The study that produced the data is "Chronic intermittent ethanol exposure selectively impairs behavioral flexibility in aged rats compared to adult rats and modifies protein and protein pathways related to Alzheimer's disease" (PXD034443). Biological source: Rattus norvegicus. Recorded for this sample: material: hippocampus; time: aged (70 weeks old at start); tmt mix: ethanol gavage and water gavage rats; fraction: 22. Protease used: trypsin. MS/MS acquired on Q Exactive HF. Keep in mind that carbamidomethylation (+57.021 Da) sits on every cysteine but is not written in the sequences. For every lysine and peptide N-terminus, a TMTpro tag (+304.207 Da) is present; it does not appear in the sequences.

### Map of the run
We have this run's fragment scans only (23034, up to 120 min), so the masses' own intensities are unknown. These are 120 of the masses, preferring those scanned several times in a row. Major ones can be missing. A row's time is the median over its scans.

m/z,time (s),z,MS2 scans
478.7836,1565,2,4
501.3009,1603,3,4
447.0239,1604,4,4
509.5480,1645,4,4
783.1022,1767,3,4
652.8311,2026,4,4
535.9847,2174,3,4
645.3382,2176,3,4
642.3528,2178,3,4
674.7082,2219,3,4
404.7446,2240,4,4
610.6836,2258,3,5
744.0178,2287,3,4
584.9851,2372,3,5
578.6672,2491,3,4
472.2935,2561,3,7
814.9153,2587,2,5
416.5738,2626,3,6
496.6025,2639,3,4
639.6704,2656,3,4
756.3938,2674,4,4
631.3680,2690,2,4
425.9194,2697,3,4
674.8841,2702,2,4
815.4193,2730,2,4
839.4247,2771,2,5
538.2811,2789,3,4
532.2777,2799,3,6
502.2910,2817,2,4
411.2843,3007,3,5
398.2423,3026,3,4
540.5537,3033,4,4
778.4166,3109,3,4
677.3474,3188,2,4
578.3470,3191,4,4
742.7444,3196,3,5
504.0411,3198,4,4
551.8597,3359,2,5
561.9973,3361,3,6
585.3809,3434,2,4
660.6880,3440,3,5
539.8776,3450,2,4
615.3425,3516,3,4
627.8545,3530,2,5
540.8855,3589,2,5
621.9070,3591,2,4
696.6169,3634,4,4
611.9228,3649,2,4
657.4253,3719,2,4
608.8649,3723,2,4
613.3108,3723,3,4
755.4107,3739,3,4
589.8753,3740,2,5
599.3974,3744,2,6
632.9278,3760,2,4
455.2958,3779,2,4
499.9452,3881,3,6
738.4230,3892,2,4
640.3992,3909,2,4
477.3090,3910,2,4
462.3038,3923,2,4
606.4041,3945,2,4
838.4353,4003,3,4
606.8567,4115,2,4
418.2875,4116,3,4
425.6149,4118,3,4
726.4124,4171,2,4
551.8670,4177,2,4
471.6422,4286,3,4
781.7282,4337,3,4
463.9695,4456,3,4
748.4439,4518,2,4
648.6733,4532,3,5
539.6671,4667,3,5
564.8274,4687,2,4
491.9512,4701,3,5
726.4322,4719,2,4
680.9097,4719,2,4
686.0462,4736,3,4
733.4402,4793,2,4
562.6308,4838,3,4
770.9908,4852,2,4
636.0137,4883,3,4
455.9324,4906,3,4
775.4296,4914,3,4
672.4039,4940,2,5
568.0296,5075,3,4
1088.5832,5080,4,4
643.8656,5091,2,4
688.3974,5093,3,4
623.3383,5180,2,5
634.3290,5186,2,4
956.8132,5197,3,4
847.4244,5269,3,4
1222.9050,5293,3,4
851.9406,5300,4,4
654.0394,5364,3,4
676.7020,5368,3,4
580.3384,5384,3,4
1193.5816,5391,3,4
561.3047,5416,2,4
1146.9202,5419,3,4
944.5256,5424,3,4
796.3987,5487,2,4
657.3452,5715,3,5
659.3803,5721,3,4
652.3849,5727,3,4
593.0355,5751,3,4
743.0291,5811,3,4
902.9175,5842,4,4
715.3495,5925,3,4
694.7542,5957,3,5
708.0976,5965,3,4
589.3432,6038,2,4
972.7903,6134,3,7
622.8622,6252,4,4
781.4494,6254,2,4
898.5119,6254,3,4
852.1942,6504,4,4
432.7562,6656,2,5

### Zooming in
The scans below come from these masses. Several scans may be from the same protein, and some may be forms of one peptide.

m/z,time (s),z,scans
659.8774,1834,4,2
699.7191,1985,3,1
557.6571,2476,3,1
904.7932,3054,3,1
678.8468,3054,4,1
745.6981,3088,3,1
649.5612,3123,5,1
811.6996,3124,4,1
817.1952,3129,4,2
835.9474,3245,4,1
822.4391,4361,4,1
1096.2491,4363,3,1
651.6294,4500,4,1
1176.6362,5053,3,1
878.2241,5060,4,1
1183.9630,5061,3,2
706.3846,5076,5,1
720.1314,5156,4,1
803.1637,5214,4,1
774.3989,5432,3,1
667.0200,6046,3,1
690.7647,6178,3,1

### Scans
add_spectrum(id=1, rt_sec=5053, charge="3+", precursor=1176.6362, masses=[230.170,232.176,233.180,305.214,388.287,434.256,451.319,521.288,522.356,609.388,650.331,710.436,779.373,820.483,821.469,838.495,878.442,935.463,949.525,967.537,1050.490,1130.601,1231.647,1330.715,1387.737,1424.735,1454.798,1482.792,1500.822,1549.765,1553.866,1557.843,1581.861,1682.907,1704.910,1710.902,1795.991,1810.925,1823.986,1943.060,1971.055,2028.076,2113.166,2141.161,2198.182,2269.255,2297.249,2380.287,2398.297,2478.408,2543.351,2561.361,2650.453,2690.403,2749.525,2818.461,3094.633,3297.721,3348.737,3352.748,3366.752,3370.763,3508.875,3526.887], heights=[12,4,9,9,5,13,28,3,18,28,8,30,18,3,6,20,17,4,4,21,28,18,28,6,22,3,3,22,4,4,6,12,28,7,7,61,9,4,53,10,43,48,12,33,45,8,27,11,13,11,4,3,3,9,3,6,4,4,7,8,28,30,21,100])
ID: ESEEVGDKVELFGLGVTYEQTSAK
Certainty: near certain, 99%
Protein: Microtubule-associated protein 2 (Map2, P15146)
Peaks accounted for: 1710.902 (b10); 1823.986 (b11); 2028.076 (b13); 2198.182 (b15); 1971.055 (b12); 2141.161 (b14); 710.436 (y4); 609.388 (y3); 1581.861 (b9); 1231.647 (y8); 451.319 (y1); 1050.490 (b7); 2297.249 (b16); 1387.737 (y10); 1482.792 (b8); 967.537 (y6); 838.495 (y5); 1130.601 (y7); 779.373 (b4); 522.356 (y2); 878.442 (b5); 2398.297 (b17); 434.256 (b1); 1557.843 (y12); 2113.166 (a14); 2478.408 (y17); 2380.287 (b17-H2O); 1943.060 (a12); 2690.403 (b19); 305.214 (cleaved tag); 1795.991 (a11); 2269.255 (a16); 650.331 (b3); 1704.910 (y13); 1682.907 (a10); 821.469 (y5-NH3); 1553.866 (a9); 1330.715 (y9); 2818.461 (b20); 1500.822 (y11); 935.463 (b6); 949.525 (y6-H2O); 2543.351 (b18-H2O); 3094.633 (y23); 2650.453 (y19); 521.288 (b2); 1454.798 (a8); 2749.525 (y20); 2561.361 (b18); 820.483 (y5-H2O)

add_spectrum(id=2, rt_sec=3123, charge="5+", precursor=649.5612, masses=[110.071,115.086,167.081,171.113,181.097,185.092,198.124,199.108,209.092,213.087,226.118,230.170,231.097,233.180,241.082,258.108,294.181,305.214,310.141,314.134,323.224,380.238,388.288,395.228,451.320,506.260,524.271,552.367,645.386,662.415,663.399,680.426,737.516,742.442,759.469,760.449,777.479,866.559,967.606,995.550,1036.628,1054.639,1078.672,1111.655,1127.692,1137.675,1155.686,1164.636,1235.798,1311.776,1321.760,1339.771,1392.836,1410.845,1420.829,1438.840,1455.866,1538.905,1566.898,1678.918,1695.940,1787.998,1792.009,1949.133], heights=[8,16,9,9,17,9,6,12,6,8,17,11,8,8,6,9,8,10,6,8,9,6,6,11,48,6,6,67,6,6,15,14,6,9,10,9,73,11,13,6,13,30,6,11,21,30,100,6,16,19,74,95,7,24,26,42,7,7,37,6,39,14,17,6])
ID: KETSTPSVQEPTLTETEPQTK
Certainty: near certain, 99%
Protein: Microtubule-associated protein 2 (Map2, P15146)
Peaks accounted for: 1155.686 (b5); 1339.771 (b7); 1321.760 (b7-H2O); 777.479 (y4); 552.367 (y2); 451.320 (y1); 1438.840 (b8); 1695.940 (b10); 1566.898 (b9); 1054.639 (b4); 1137.675 (b5-H2O); 1420.829 (b8-H2O); 1410.845 (a8); 1127.692 (a5); 1311.776 (a7); 226.118 (internal PQ); 181.097 (internal TP-H2O); 663.399 (y3-NH3); 680.426 (y3); 1036.628 (b4-H2O); 967.606 (b3); 199.108 (internal TP); 866.559 (b2); 305.214 (cleaved tag); 759.469 (y4-H2O); 185.092 (internal PS); 760.449 (y4-NH3); 171.113 (internal TP-CO); 258.108 (internal QE); 167.081 (internal PS-H2O); 213.087 (internal ET-H2O); 231.097 (internal ET); 1538.905 (a9); 737.516 (b1); 995.550 (b13-NH3^2+); 380.238 (y4-H2O^2+); 1678.918 (b10-NH3); 198.124 (internal PQ-CO); 662.415 (y3-H2O)

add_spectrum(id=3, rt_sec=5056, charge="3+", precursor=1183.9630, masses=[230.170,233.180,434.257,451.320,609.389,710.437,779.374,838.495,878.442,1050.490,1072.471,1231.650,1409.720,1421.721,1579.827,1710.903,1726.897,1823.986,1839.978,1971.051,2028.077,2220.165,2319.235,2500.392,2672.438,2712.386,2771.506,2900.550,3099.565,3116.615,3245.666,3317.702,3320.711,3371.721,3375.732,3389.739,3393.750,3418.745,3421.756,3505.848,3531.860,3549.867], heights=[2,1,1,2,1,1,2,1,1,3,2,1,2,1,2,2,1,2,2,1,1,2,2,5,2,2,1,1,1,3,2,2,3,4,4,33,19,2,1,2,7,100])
ID: no peptide assigned

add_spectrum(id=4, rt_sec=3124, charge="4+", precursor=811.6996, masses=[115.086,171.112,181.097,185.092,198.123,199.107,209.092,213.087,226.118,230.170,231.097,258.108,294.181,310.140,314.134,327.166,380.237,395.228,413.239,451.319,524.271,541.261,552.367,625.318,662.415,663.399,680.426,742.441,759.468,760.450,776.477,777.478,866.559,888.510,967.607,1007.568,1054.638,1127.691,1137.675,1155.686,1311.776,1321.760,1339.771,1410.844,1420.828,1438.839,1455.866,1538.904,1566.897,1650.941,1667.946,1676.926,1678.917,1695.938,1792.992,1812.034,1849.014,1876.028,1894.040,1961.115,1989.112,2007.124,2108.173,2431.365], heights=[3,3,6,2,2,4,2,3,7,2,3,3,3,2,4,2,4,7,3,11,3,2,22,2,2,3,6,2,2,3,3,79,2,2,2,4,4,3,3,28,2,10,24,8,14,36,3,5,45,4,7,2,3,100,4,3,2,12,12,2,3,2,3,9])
The same neutral mass as scan 2, at another charge and at about the same time. Recurring here: scan 2's b7, b8, b9, b10, y1, y2, y3 and y4.
ID: KETSTPSVQEPTLTETEPQTK
Certainty: near certain, 99%
Protein: Microtubule-associated protein 2 (Map2, P15146)
Peaks accounted for: 1695.938 (b10); 777.478 (y4); 1566.897 (b9); 1438.839 (b8); 1155.686 (b5); 1339.771 (b7); 552.367 (y2); 1420.828 (b8-H2O); 1894.040 (b12); 1876.028 (b12-H2O); 451.319 (y1); 1321.760 (b7-H2O); 1410.844 (a8); 1667.946 (a10); 226.118 (internal PQ); 680.426 (y3); 181.097 (internal TP-H2O); 1538.904 (a9); 199.107 (internal TP); 1007.568 (y6); 1054.638 (b4); 380.237 (y4-H2O^2+); 1792.992 (b11); 1137.675 (b5-H2O); 760.450 (y4-NH3); 1989.112 (b13-H2O); 1678.917 (b10-NH3); 258.108 (internal QE); 171.112 (internal TP-CO); 663.399 (y3-NH3); 231.097 (internal ET); 2108.173 (b14); 213.087 (internal ET-H2O); 1127.691 (a5); 413.239 (internal PTLT); 662.415 (y3-H2O); 888.510 (y5-H2O); 1311.776 (a7); 759.468 (y4-H2O); 2007.124 (b13); 541.261 (internal PSVQE); 967.607 (b3); 198.123 (internal PQ-CO); 866.559 (b2); 327.166 (internal PQT); 185.092 (internal PS)

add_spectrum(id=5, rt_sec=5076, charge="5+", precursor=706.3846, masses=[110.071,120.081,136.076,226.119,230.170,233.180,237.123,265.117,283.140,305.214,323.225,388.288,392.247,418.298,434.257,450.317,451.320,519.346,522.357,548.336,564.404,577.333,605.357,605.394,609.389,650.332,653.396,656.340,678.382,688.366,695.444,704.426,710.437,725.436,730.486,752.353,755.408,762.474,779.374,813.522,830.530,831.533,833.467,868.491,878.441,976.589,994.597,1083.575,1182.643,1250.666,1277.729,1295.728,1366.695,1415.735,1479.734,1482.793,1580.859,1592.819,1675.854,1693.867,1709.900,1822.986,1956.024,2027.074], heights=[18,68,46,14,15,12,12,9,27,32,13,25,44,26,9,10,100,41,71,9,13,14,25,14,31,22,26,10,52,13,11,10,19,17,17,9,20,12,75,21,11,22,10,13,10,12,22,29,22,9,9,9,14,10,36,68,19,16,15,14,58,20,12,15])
Same neutral mass as scan 1, at another charge and at about the same time. Recurring here: scan 1's b3, b4, b5, b8, y1, y2, y3 and y4.
ID: ESEEVGDKVELFGLGVTYEQTSAK
Certainty: very likely, 90%
Protein: Microtubule-associated protein 2 (Map2, P15146)
Peaks accounted for: 451.320 (y1); 779.374 (b4); 522.357 (y2); 120.081 (Imm-F); 1482.793 (b8); 136.076 (Imm-Y); 305.214 (cleaved tag); 609.389 (y3); 605.357 (internal GDK); 650.332 (b3); 710.437 (y4); 1693.867 (b10-NH3); 704.426 (internal VGDK); 878.441 (b5); 434.257 (b1)

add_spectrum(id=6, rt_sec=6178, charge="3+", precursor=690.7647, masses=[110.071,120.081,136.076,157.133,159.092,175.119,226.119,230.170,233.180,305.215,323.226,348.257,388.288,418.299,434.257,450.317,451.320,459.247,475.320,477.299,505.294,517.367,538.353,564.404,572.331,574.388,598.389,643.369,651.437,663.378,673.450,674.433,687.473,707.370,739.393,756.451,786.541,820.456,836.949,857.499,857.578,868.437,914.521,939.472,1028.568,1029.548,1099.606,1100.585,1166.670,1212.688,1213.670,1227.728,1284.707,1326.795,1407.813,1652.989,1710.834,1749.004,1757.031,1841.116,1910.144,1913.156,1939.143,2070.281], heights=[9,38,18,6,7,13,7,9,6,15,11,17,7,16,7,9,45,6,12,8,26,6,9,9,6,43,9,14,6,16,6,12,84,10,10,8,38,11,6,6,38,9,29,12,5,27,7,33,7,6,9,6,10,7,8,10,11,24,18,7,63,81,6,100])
ID: IVQVVTAEAVAVLK with a sodium ion in place of a proton (+21.982 Da); the site is not settled
Certainty: toss-up, 40%
Protein: Microtubule-associated protein 2 (Map2, P15146), if the peptide is right
Peaks accounted for: 2070.281 (precursor); 451.320 (y1); 418.299 (b1); 305.215 (cleaved tag); 1652.989 (y13); 564.404 (y2); 1407.813 (b11); 1166.670 (b8); 1326.795 (y10); 1227.728 (y9); 517.367 (b2)

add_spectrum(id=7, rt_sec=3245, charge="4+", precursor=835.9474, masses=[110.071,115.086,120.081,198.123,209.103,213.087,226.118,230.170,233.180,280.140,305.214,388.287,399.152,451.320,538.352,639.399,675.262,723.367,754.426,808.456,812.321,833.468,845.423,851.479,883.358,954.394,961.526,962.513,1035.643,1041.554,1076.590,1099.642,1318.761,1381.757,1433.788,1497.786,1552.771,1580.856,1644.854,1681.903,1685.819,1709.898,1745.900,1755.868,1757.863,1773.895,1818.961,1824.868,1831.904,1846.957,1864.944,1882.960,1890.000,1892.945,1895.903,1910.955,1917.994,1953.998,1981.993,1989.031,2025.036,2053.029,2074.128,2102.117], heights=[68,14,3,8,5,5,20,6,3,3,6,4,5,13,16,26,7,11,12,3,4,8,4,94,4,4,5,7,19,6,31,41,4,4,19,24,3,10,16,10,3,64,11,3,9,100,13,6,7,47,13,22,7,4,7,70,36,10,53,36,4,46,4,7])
ID: M[Oxidation]QSKPGEDFEHAALVPQPDTSK
Certainty: near certain, 99%
Protein: Microtubule-associated protein 2 (Map2, P15146)
Peaks accounted for: 1773.895 (b10); 851.479 (y5); 1910.955 (b11); 110.071 (Imm-H); 1709.898 (b10-CH4SO); 1981.993 (b12); 1846.957 (b11-CH4SO); 2053.029 (b13); 1099.642 (b4); 1917.994 (b12-CH4SO); 1989.031 (b13-CH4SO); 1076.590 (y7); 639.399 (y3); 1497.786 (b8); 1882.960 (a11); 226.118 (internal PQ); 1035.643 (b4-CH4SO); 1433.788 (b8-CH4SO); 1644.854 (b9); 538.352 (y2); 451.320 (y1); 754.426 (y4); 1745.900 (a10); 1580.856 (b9-CH4SO); 1953.998 (a12); 833.468 (y5-H2O); 198.123 (internal PQ-CO); 962.513 (y6-NH3); 2102.117 (b14-CH4SO); 675.262 (internal PGEDFE); 305.214 (cleaved tag); 961.526 (y6-H2O); 399.152 (internal PGED); 213.087 (internal PD); 209.103 (internal HA); 1892.945 (b11-H2O); 2025.036 (a13); 1318.761 (b7-CH4SO); 280.140 (internal HAA); 120.081 (Imm-F)

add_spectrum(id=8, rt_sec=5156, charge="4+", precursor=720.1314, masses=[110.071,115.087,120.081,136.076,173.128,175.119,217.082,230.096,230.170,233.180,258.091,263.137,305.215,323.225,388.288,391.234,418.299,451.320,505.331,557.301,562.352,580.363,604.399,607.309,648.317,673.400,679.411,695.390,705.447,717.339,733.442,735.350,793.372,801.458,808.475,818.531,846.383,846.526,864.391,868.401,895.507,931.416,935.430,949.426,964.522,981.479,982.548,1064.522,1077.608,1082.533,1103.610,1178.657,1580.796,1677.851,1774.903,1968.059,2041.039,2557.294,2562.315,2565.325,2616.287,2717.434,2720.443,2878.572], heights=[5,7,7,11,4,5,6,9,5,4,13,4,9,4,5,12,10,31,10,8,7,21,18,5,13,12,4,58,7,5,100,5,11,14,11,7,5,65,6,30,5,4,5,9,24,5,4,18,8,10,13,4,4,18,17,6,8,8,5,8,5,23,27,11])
ID: LSVEIPCPPPVSEADSSIDEK
Certainty: near certain, 99%
Protein: Microtubule-associated protein 2 (Map2, P15146)
Peaks accounted for: 733.442 (b4); 846.526 (b5); 695.390 (y3); 451.320 (y1); 964.522 (y6-H2O); 580.363 (y2); 1064.522 (y17-NH3^2+); 1677.851 (y13); 604.399 (b3); 1774.903 (y14); 648.317 (internal PCPPPV); 258.091 (internal PC); 1103.610 (b7); 391.234 (internal PPPV); 808.475 (y4); 418.299 (b1); 505.331 (b2); 305.215 (cleaved tag); 230.096 (internal PC-CO); 818.531 (a5); 562.352 (y2-H2O); 705.447 (a4); 217.082 (internal SE); 895.507 (y5); 607.309 (internal PPPVSE); 1580.796 (y12)
Looks chimeric with: FEDGDLTLYQSNAILR/3 at m/z 720.38, with 175.119 (y1); 673.400 (y6); 801.458 (y7); 868.401 (b5); 981.479 (b6); 1077.608 (y9); 1082.533 (b7); 1178.657 (y10)

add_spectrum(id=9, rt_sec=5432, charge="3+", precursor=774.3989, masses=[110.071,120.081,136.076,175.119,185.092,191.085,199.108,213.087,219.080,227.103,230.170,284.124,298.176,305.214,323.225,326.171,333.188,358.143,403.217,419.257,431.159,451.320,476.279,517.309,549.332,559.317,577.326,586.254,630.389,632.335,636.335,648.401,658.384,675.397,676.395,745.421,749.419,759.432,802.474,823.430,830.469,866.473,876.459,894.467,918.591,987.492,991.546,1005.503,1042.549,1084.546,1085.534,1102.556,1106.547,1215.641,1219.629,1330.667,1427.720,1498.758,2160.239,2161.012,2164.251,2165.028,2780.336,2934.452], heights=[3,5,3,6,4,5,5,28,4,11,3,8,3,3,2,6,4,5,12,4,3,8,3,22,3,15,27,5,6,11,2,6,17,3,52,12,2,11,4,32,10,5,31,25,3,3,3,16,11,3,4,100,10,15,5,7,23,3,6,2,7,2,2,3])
ID: NGTVM[Oxidation]APDLPEMLDLAGTR
Certainty: near certain, 99%
Protein: Microtubule-associated protein 2 (Map2, P15146)
Peaks accounted for: 1102.556 (y10); 676.395 (b4); 823.430 (b5); 876.459 (y8); 213.087 (internal PD); 577.326 (b3); 894.467 (b6); 1427.720 (y13); 517.309 (y5); 658.384 (b4-H2O); 1005.503 (y9); 559.317 (b3-H2O); 1215.641 (y11); 745.421 (y7); 632.335 (y6); 759.432 (b5-CH4SO); 1042.549 (b8-CH4SO); 227.103 (internal PE); 830.469 (b6-CH4SO); 1106.547 (b8); 284.124 (internal APD); 1330.667 (y12); 648.401 (a4); 326.171 (internal PDL); 175.119 (y1); 199.108 (internal PE-CO); 358.143 (internal PEM); 586.254 (internal PEMLD); 191.085 (internal M[Oxidation]A-CO); 1219.629 (b9); 866.473 (a6); 185.092 (internal PD-CO); 419.257 (b1); 333.188 (y3); 219.080 (internal M[Oxidation]A); 1085.534 (y10-NH3); 476.279 (b2); 549.332 (a3); 1498.758 (y14); 305.214 (cleaved tag); 987.492 (y9-H2O); 1084.546 (y10-H2O); 431.159 (internal M[Oxidation]APD)

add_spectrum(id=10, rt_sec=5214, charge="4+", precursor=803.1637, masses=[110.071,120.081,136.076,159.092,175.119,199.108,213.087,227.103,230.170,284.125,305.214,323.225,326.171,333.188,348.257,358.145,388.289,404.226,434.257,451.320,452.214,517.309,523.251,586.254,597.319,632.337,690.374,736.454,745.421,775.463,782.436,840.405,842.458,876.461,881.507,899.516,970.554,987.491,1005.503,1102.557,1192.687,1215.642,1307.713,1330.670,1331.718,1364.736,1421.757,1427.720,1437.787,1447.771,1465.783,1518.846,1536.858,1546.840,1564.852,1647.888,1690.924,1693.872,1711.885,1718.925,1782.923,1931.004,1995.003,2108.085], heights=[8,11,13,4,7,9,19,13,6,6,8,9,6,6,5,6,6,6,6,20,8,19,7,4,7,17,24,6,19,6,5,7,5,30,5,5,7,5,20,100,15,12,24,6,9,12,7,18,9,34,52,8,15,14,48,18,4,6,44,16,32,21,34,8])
Against scan 9, this peptide measures about 888.45 Da heavier. Recurring here: scan 9's y6, y7, y8, y9, y10, y11, y12 and y13. Shifted by that mass: that scan's b1 to 1307.713 (b5 here), b2 to 1364.736 (b6 here), b3 to 1465.783 (b7 here), b4 to 1564.852 (b8 here), b5 to 1711.885 (b9 here).
ID: EYYKN[Deamidated]GTVM[Oxidation]APDLPEMLDLAGTR
Certainty: near certain, 98%
Protein: Microtubule-associated protein 2 (Map2, P15146)
Peaks accounted for: 1102.557 (y10); 1465.783 (b7); 1564.852 (b8); 1711.885 (b9); 1447.771 (b7-H2O); 1995.003 (b12); 1782.923 (b10); 876.461 (y8); 1307.713 (b5); 1931.004 (b12-CH4SO); 1005.503 (y9); 213.087 (internal PD); 517.309 (y5); 745.421 (y7); 1647.888 (b9-CH4SO); 1427.720 (y13); 632.337 (y6); 1718.925 (b10-CH4SO); 1192.687 (b4); 1536.858 (a8); 1546.840 (b8-H2O); 227.103 (internal PE); 136.076 (Imm-Y); 1364.736 (b6); 1215.642 (y11); 1437.787 (a7); 199.108 (internal PE-CO); 2108.085 (b13); 305.214 (cleaved tag); 597.319 (b2); 175.119 (y1); 358.145 (internal PEM); 434.257 (b1); 404.226 (y4); 1693.872 (b9-H2O); 1330.670 (y12); 284.125 (internal APD); 333.188 (y3); 326.171 (internal PDL); 987.491 (y9-H2O); 586.254 (internal PEMLD)

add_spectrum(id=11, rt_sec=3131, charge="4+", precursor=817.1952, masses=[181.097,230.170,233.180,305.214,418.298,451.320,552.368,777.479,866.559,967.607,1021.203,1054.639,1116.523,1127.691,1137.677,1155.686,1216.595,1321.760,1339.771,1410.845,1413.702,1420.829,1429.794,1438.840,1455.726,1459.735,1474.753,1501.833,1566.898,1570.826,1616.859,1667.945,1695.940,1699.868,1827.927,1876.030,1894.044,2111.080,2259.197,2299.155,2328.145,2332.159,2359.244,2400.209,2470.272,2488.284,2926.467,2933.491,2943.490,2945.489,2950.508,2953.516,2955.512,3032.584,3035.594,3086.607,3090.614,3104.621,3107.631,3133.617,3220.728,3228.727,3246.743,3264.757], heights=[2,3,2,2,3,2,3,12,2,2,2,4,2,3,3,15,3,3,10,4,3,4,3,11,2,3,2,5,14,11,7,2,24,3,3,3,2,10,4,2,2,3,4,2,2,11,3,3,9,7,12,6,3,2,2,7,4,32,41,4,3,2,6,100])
Compared with scan 2, this peptide measures about 21.98 Da heavier. The peaks in common include scan 2's b5, b7, b8, b9, b10, y1, y2 and y4.
ID: KETSTPSVQEPTLTETEPQTK + a sodium ion in place of a proton (+21.982 Da) (site open)
Certainty: very likely, 90%
Protein: Microtubule-associated protein 2 (Map2, P15146)
Peaks accounted for: 1695.940 (b10); 1155.686 (b5); 1566.898 (b9); 777.479 (y4); 1570.826 (y11); 1438.840 (b8); 2111.080 (y16); 1339.771 (b7); 1420.829 (b8-H2O); 2259.197 (b15); 1410.845 (a8); 1054.639 (b4); 1827.927 (y13); 1321.760 (b7-H2O); 1127.691 (a5); 1137.677 (b5-H2O); 1699.868 (y12); 552.368 (y2); 1876.030 (b12-H2O); 451.320 (y1); 1667.945 (a10); 1894.044 (b12); 866.559 (b2); 2299.155 (y18); 305.214 (cleaved tag); 967.607 (b3); 2400.209 (y19)

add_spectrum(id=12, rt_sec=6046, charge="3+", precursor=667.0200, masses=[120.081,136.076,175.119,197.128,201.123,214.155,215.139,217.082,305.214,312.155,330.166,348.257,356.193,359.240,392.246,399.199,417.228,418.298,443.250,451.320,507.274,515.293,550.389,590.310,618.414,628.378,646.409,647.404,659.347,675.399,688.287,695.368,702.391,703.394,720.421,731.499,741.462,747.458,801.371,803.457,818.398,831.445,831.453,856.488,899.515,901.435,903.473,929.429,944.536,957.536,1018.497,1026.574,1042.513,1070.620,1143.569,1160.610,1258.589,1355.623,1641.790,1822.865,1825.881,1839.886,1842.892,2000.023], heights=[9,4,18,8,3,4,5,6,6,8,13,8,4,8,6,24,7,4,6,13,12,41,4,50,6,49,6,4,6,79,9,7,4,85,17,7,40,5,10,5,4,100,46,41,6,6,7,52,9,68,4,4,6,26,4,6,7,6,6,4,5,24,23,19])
ID: SDT[Phospho]LQITDLLVPGSR
Certainty: near certain, 99%
Protein: Microtubule-associated protein 2 (Map2, P15146)
Peaks accounted for: 703.394 (b4-H3PO4); 957.536 (y9); 929.429 (b5); 590.310 (b3-H3PO4); 628.378 (y6); 831.453 (b5-H3PO4); 856.488 (y8); 515.293 (y5); 741.462 (y7); 1070.620 (y10); 399.199 (y4-NH3); 175.119 (y1); 330.166 (internal ITD); 507.274 (b2); 801.371 (b4); 944.536 (b6-H3PO4); 688.287 (b3); 312.155 (internal ITD-H2O); 197.128 (internal VP); 1258.589 (b8); 1042.513 (b6); 217.082 (internal TD); 392.246 (b1); 443.250 (internal ITDL); 1160.610 (b8-H3PO4); 305.214 (cleaved tag); 901.435 (a5); 215.139 (internal IT); 1143.569 (b7)

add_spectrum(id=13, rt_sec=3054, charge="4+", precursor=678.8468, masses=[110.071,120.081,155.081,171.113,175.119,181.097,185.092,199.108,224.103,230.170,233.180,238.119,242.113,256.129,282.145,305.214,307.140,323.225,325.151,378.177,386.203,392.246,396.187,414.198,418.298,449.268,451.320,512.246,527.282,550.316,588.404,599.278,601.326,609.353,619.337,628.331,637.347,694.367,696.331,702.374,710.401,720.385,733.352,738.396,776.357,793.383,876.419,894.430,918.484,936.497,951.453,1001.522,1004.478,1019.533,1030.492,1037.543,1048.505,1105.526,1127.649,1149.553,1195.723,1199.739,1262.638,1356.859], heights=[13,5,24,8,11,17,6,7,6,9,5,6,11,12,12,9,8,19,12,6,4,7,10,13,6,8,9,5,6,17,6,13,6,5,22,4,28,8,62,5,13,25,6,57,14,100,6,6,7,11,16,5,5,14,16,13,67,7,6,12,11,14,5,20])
ID: SGTSTPTTPGSTAITPGTPPSYSSR
Certainty: near certain, 99%
Protein: Microtubule-associated protein 2 (Map2, P15146)
Peaks accounted for: 793.383 (y7); 1048.505 (y10); 696.331 (y6); 738.396 (b5); 637.347 (b4); 720.385 (b5-H2O); 155.081 (internal PG); 619.337 (b4-H2O); 550.316 (b3); 181.097 (internal TP-H2O); 951.453 (y9); 1030.492 (y10-H2O); 1019.533 (b8-H2O); 776.357 (y7-NH3); 710.401 (a5); 1037.543 (b8); 599.278 (y5); 414.198 (internal PGSTA); 1149.553 (y11); 256.129 (internal TPG); 282.145 (internal PPS); 175.119 (y1); 936.497 (b7); 242.113 (internal PGS); 305.214 (cleaved tag); 449.268 (b2); 171.113 (internal TP-CO); 918.484 (b7-H2O); 392.246 (b1); 199.108 (internal TP); 238.119 (internal TPG-H2O); 894.430 (y8); 224.103 (internal PGS-H2O); 876.419 (y8-H2O); 527.282 (internal PGSTAI); 185.092 (internal PS); 512.246 (y4); 1262.638 (y12); 609.353 (a4)

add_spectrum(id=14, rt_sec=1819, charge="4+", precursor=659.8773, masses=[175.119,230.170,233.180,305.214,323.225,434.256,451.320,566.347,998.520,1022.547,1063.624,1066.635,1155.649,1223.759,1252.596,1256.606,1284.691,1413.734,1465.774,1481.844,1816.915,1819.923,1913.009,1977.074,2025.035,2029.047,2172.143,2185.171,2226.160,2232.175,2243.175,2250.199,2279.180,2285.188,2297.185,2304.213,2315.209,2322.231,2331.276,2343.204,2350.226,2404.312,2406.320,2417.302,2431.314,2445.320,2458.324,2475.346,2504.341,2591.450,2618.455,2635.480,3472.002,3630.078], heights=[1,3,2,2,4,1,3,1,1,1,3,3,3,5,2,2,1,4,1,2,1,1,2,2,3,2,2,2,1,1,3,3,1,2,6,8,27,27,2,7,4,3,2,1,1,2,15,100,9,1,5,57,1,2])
ID: ESSKDEEPQKDK
Certainty: very likely, 90%
Protein: Microtubule-associated protein 2 (Map2, P15146)
Peaks accounted for: 1223.759 (y5); 1413.734 (b7); 451.320 (y1); 1155.649 (b5); 1481.844 (y7); 305.214 (cleaved tag); 1284.691 (b6); 566.347 (y2); 434.256 (b1)

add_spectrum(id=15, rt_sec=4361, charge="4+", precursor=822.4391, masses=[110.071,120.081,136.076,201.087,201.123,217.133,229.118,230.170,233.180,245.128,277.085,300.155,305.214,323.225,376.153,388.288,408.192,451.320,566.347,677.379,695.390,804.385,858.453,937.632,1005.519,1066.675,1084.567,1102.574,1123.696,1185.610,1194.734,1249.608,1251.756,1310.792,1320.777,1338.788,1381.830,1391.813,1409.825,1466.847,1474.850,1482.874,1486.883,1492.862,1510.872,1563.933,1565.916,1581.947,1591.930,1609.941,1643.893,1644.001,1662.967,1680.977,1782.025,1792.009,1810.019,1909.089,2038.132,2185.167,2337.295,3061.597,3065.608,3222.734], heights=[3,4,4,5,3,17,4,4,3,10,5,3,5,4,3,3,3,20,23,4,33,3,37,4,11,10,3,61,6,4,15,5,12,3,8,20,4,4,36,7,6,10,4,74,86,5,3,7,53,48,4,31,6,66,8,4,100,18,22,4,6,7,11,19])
ID: SKLEGAGSATVAEVEM[Oxidation]PFYEDK
Certainty: near certain, 99%
Protein: Microtubule-associated protein 2 (Map2, P15146)
Peaks accounted for: 1810.019 (b13); 1510.872 (b10); 1492.862 (b10-H2O); 1680.977 (b12); 1102.574 (y6); 1591.930 (b11-H2O); 1609.941 (b11); 858.453 (y4); 1409.825 (b9); 695.390 (y3); 566.347 (y2); 2038.132 (b15); 1338.788 (b8); 451.320 (y1); 1909.089 (b14); 217.133 (internal PF-CO); 1194.734 (b6); 1251.756 (b7); 1005.519 (y5); 1066.675 (b4); 245.128 (internal PF); 1482.874 (a10); 1782.025 (a13); 1320.777 (b8-H2O); 1581.947 (a11); 1123.696 (b5); 1662.967 (b12-H2O); 201.087 (internal AE); 277.085 (internal EM[Oxidation]); 1249.608 (y7); 305.214 (cleaved tag); 1792.009 (b13-H2O); 2185.167 (b16); 1185.610 (y7-CH4SO); 1391.813 (b9-H2O); 136.076 (Imm-Y); 229.118 (internal EV); 937.632 (b3); 1381.830 (a9); 120.081 (Imm-F); 677.379 (y3-H2O); 1084.567 (y6-H2O); 408.192 (internal PFY); 1310.792 (a8); 300.155 (internal LEG); 201.123 (internal TV); 376.153 (internal VEM[Oxidation])

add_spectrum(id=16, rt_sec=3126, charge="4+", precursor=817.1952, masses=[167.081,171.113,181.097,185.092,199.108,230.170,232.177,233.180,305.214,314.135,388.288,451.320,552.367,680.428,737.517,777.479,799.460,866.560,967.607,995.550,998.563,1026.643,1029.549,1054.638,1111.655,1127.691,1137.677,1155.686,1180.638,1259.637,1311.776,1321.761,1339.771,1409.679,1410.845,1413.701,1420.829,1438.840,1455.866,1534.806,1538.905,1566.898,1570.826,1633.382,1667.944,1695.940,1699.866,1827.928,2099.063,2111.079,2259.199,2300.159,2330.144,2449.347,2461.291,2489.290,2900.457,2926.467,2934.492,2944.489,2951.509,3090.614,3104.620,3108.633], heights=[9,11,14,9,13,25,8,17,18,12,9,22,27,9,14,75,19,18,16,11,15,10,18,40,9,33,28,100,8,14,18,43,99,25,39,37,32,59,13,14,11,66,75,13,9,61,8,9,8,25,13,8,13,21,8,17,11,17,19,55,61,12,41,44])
Same precursor as scan 11 and at about the same time. The peaks in common include that scan's b15, y1, y2, y4, y11, y12, y13 and y16.
ID: KETSTPSVQEPTLTETEPQTK and a sodium ion in place of a proton (+21.982 Da), position not fixed by the fragments
Certainty: very likely, 90%
Protein: Microtubule-associated protein 2 (Map2, P15146)
Peaks accounted for: 1155.686 (b5); 1339.771 (b7); 777.479 (y4); 1570.826 (y11); 1566.898 (b9); 1695.940 (b10); 1438.840 (b8); 1321.761 (b7-H2O); 1054.638 (b4); 1410.845 (a8); 1127.691 (a5); 1420.829 (b8-H2O); 1137.677 (b5-H2O); 552.367 (y2); 2111.079 (y16); 451.320 (y1); 1311.776 (a7); 866.560 (b2); 305.214 (cleaved tag); 2489.290 (b17); 967.607 (b3); 181.097 (internal TP-H2O); 1259.637 (y8); 737.517 (b1); 1633.382 (precursor^2+); 2259.199 (b15); 199.108 (internal TP); 1538.905 (a9); 995.550 (b13-NH3^2+); 171.113 (internal TP-CO); 1026.643 (a4); 680.428 (y3); 185.092 (internal PS); 1827.928 (y13); 1667.944 (a10); 167.081 (internal PS-H2O); 1699.866 (y12); 2461.291 (a17)

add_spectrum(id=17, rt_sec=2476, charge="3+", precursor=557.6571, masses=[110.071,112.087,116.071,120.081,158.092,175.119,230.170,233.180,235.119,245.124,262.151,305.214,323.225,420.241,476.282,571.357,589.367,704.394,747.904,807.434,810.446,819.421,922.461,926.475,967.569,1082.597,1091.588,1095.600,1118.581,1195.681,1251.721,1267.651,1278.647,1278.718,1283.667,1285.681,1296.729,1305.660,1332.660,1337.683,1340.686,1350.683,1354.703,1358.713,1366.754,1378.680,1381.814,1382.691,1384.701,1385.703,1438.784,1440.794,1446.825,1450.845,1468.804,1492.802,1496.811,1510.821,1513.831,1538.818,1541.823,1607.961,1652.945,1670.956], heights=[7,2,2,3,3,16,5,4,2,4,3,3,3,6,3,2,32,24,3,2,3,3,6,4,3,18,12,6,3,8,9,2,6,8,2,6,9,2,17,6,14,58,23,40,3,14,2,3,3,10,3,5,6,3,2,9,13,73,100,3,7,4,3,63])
ID: N[Deamidated]KDDLTLSR
Certainty: near certain, 99%
Protein: Microtubule-associated protein 2 (Map2, P15146)
Peaks accounted for: 1670.956 (precursor); 589.367 (y5); 704.394 (y6); 1082.597 (b4); 175.119 (y1); 1251.721 (y8); 1296.729 (b6); 1278.718 (b6-H2O); 1195.681 (b5); 420.241 (b1); 245.124 (y2-NH3); 158.092 (y1-NH3); 305.214 (cleaved tag); 819.421 (y7); 967.569 (b3); 262.151 (y2); 476.282 (y4); 112.087 (Imm-R-NH3); 571.357 (y5-H2O)

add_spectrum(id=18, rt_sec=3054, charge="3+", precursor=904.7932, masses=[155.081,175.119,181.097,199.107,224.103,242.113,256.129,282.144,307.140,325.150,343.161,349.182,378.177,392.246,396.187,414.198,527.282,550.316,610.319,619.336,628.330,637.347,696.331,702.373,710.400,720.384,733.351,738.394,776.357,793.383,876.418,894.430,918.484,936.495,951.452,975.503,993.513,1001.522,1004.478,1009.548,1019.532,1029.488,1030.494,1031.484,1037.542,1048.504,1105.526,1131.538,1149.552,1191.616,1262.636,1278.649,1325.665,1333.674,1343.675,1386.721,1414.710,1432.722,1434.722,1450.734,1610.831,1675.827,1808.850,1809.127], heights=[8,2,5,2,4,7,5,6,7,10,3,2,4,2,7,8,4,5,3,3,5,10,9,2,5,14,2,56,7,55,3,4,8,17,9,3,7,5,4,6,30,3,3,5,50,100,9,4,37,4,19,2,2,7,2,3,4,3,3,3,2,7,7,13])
Same neutral mass as scan 13, in a different charge state and at about the same time. The peaks in common include that scan's y1, y6, y7, y8, y9, y10, y11 and y12.
ID: SGTSTPTTPGSTAITPGTPPSYSSR
Certainty: near certain, 99%
Protein: Microtubule-associated protein 2 (Map2, P15146)
Peaks accounted for: 1048.504 (y10); 738.394 (b5); 793.383 (y7); 1037.542 (b8); 1149.552 (y11); 1019.532 (b8-H2O); 1262.636 (y12); 936.495 (b7); 720.384 (b5-H2O); 637.347 (b4); 696.331 (y6); 951.452 (y9); 918.484 (b7-H2O); 155.081 (internal PG); 414.198 (internal PGSTA); 776.357 (y7-NH3); 1675.827 (y17); 242.113 (internal PGS); 1333.674 (y13); 1009.548 (a8); 282.144 (internal PPS); 181.097 (internal TP-H2O); 710.400 (a5); 256.129 (internal TPG); 1031.484 (y10-NH3); 550.316 (b3); 527.282 (internal PGSTAI); 894.430 (y8); 1131.538 (y11-H2O); 224.103 (internal PGS-H2O); 1191.616 (b10); 876.418 (y8-H2O); 1450.734 (b13); 1030.494 (y10-H2O); 619.336 (b4-H2O); 1432.722 (b13-H2O); 343.161 (internal TPGS); 1434.722 (y14); 175.119 (y1); 1278.649 (b11); 349.182 (y3); 199.107 (internal TP); 392.246 (b1)

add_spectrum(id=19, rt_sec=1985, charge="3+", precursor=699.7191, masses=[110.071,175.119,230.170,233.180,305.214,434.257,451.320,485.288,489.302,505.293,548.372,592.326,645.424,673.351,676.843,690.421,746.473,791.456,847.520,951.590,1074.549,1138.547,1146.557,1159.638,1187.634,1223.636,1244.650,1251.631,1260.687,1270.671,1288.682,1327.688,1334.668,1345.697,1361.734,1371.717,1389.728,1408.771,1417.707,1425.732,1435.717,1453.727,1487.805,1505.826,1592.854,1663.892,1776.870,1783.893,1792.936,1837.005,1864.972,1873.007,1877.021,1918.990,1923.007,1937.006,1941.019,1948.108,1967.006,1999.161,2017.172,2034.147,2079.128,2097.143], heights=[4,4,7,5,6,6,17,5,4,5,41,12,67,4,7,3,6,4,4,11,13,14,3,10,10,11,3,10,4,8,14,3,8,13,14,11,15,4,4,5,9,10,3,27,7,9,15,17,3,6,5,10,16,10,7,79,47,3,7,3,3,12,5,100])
ID: EASPPSSADKSGLSR
Certainty: very likely, 90%
Protein: Microtubule-associated protein 2 (Map2, P15146)
Peaks accounted for: 2097.143 (precursor); 1505.826 (y12); 592.326 (b3); 951.590 (y6); 1663.892 (y14); 1592.854 (y13); 305.214 (cleaved tag); 434.257 (b1); 505.293 (b2); 1408.771 (y11); 175.119 (y1); 1146.557 (b9); 1487.805 (y12-H2O)

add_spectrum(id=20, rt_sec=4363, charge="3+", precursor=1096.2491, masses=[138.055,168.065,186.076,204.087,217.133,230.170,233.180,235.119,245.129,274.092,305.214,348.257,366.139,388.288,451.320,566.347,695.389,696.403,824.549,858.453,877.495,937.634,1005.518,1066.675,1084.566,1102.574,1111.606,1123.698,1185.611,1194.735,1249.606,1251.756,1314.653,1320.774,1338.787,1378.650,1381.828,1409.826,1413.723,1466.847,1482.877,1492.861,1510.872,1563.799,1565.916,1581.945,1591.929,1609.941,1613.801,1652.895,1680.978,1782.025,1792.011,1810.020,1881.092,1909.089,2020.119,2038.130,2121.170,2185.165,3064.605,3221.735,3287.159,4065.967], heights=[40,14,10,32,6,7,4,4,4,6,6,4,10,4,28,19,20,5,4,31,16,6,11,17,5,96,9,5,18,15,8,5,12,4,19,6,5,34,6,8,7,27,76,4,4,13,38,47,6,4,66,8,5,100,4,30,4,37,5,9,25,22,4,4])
Same neutral mass as scan 15, at another charge and at about the same time. The peaks in common include scan 15's b16, y1, y2, y3, y4, y5, y6 and y7.
ID: SKLEGAGSATVAEVEM[Oxidation]PFYEDK
Certainty: near certain, 99%
Protein: Microtubule-associated protein 2 (Map2, P15146)
Peaks accounted for: 1810.020 (b13); 1102.574 (y6); 1510.872 (b10); 1680.978 (b12); 1609.941 (b11); 1591.929 (b11-H2O); 2038.130 (b15); 1409.826 (b9); 858.453 (y4); 1909.089 (b14); 451.320 (y1); 1492.861 (b10-H2O); 695.389 (y3); 566.347 (y2); 1338.787 (b8); 1185.611 (y7-CH4SO); 1066.675 (b4); 1194.735 (b6); 1581.945 (a11); 1314.653 (y8-CH4SO); 1005.518 (y5); 2185.165 (b16); 1782.025 (a13); 1249.606 (y7); 1482.877 (a10); 217.133 (internal PF-CO); 305.214 (cleaved tag); 1378.650 (y8); 937.634 (b3); 1613.801 (y11-CH4SO); 1413.723 (y9-CH4SO); 1381.828 (a9); 1251.756 (b7); 1123.698 (b5); 1792.011 (b13-H2O); 1084.566 (y6-H2O); 2121.170 (b16-CH4SO); 1881.092 (a14); 245.129 (internal PF); 824.549 (b2); 1320.774 (b8-H2O); 2020.119 (b15-H2O)

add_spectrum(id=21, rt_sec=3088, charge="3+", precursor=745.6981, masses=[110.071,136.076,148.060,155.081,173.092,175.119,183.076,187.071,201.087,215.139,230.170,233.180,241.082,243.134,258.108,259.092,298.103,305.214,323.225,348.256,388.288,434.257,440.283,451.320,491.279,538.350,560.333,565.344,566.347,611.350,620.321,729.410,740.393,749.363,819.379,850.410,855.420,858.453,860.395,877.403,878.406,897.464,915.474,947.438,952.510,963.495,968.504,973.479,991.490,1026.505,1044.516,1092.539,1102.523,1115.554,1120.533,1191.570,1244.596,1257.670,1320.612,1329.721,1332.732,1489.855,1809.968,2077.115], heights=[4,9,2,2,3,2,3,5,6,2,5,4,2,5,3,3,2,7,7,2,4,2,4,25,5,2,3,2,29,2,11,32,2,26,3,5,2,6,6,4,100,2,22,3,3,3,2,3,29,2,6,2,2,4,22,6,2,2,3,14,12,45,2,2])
ID: GEEEEIEAEGEYDK
Certainty: near certain, 98%
Protein: Microtubule-associated protein 2 (Map2, P15146)
Peaks accounted for: 878.406 (b5); 729.410 (y3); 991.490 (b6); 566.347 (y2); 749.363 (b4); 451.320 (y1); 1120.533 (b7); 915.474 (y5); 620.321 (b3); 136.076 (Imm-Y); 305.214 (cleaved tag); 201.087 (internal EA); 1191.570 (b8); 858.453 (y4); 1044.516 (y6); 860.395 (b5-H2O); 850.410 (a5); 243.134 (internal EI); 187.071 (internal EG); 491.279 (b2); 1115.554 (y7); 963.495 (a6); 259.092 (internal EE); 183.076 (internal EA-H2O); 973.479 (b6-H2O); 1320.612 (b9); 258.108 (internal AEG); 173.092 (internal EA-CO); 897.464 (y5-H2O); 1026.505 (y6-H2O); 241.082 (internal EE-H2O); 1102.523 (b7-H2O); 1092.539 (a7); 1244.596 (y8); 215.139 (internal EI-CO)

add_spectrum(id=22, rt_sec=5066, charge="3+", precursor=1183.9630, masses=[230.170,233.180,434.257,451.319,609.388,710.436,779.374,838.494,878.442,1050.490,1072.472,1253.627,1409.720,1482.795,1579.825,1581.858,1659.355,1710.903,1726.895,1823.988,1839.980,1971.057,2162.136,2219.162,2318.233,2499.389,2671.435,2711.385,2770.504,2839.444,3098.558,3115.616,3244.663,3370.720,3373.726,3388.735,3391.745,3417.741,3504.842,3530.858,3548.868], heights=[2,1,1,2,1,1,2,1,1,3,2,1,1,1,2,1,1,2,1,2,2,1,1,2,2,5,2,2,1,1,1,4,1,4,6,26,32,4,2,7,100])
ID: ESEEVGDKVELFGLGVTYEQTSAK with a sodium ion in place of a proton (+21.982 Da); the site is not settled
Certainty: toss-up, 40%
Protein: Microtubule-associated protein 2 (Map2, P15146), if the peptide is right
Peaks accounted for: 1050.490 (b7); 1710.903 (b10); 451.319 (y1); 1579.825 (y12); 1823.988 (b11); 779.374 (b4); 1839.980 (y14); 1409.720 (y10); 434.257 (b1); 1726.895 (y13); 878.442 (b5); 609.388 (y3); 710.436 (y4); 1253.627 (y8); 1971.057 (b12); 1581.858 (b9); 838.494 (y5); 1482.795 (b8)

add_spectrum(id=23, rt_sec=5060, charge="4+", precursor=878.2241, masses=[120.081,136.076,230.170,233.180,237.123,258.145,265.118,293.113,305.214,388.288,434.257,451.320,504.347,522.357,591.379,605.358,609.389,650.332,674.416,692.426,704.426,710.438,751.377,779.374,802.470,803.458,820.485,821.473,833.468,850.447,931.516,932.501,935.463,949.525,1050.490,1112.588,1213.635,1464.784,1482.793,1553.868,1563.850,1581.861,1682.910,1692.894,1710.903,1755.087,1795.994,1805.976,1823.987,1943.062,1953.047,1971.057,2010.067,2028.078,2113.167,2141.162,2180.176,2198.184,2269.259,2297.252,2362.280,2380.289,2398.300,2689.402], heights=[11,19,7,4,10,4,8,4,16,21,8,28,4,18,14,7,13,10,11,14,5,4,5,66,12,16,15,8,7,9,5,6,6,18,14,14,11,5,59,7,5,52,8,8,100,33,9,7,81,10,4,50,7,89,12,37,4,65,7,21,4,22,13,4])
ID: not identified

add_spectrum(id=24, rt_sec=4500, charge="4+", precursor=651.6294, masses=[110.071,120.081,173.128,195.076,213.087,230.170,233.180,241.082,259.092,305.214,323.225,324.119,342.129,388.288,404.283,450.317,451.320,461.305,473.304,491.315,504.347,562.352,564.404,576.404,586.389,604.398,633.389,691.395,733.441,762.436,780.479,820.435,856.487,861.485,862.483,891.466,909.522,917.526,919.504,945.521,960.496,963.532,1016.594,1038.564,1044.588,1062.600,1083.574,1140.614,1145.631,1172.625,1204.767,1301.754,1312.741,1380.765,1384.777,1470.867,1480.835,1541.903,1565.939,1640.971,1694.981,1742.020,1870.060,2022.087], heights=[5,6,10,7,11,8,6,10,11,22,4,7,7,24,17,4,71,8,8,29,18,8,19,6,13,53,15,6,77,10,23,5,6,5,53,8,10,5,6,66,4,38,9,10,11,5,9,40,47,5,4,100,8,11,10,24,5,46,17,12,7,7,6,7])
ID: VSIEETVAKEEESLK
Certainty: near certain, 99%
Protein: Microtubule-associated protein 2 (Map2, P15146)
Peaks accounted for: 733.441 (b4); 451.320 (y1); 945.521 (b6-H2O); 604.398 (b3); 862.483 (b5); 1541.903 (y8); 963.532 (b6); 491.315 (b2); 1470.867 (y7); 780.479 (y4); 305.214 (cleaved tag); 564.404 (y2); 504.347 (internal AK); 1565.939 (b9); 404.283 (b1); 633.389 (internal AKE); 586.389 (b3-H2O); 1640.971 (y9); 259.092 (internal EE); 1044.588 (b7-H2O); 762.436 (internal AKEE); 1038.564 (y6); 241.082 (internal EE-H2O); 909.522 (y5); 562.352 (internal KE); 473.304 (b2-H2O); 2022.087 (b13-H2O); 1694.981 (b10); 1742.020 (y10); 691.395 (internal KEE); 576.404 (a3); 1062.600 (b7); 820.435 (internal KEEE)

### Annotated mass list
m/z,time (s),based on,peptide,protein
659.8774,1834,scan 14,ESSKDEEPQKDK,Map2
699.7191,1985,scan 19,EASPPSSADKSGLSR,Map2
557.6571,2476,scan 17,N[Deamidated]KDDLTLSR,Map2
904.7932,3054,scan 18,SGTSTPTTPGSTAITPGTPPSYSSR,Map2
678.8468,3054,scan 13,SGTSTPTTPGSTAITPGTPPSYSSR,Map2
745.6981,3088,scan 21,GEEEEIEAEGEYDK,Map2
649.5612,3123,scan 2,KETSTPSVQEPTLTETEPQTK,Map2
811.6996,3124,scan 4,KETSTPSVQEPTLTETEPQTK,Map2
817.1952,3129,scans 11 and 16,KETSTPSVQEPTLTETEPQTK with a sodium ion in place of a proton (+21.982 Da); the site is not settled,Map2
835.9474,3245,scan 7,M[Oxidation]QSKPGEDFEHAALVPQPDTSK,Map2
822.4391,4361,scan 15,SKLEGAGSATVAEVEM[Oxidation]PFYEDK,Map2
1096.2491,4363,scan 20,SKLEGAGSATVAEVEM[Oxidation]PFYEDK,Map2
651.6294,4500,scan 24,VSIEETVAKEEESLK,Map2
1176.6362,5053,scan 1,ESEEVGDKVELFGLGVTYEQTSAK,Map2
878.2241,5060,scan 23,unknown,-
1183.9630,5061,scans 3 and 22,"ESEEVGDKVELFGLGVTYEQTSAK, carrying a sodium ion in place of a proton (+21.982 Da) at an undetermined site (only a guess)","Map2, if the peptide is right"
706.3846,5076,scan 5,ESEEVGDKVELFGLGVTYEQTSAK,Map2
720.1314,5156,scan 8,LSVEIPCPPPVSEADSSIDEK,Map2
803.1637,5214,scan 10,EYYKN[Deamidated]GTVM[Oxidation]APDLPEMLDLAGTR,Map2
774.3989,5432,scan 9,NGTVM[Oxidation]APDLPEMLDLAGTR,Map2
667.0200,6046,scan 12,SDT[Phospho]LQITDLLVPGSR,Map2
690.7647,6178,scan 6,"IVQVVTAEAVAVLK plus a sodium ion in place of a proton (+21.982 Da), site not determined (only a guess)","Map2, if the peptide is right"

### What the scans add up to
- Scans 1, 2, 4, 5, 7, 8, 9, 10, 11, 12, 13, 14, 15, 16, 17, 18, 19, 20, 21 and 24: 14 peptides of Microtubule-associated protein 2 (Map2, P15146). These scans cover residues 184-205, 365-376, 421-441, 448-462, 545-566, 680-688, 798-820, 937-951, 982-1005, 1176-1196, 1241-1254, 1259-1273 and 1594-1618 of its 1861 residues. Scans 6 and 22 may belong here too.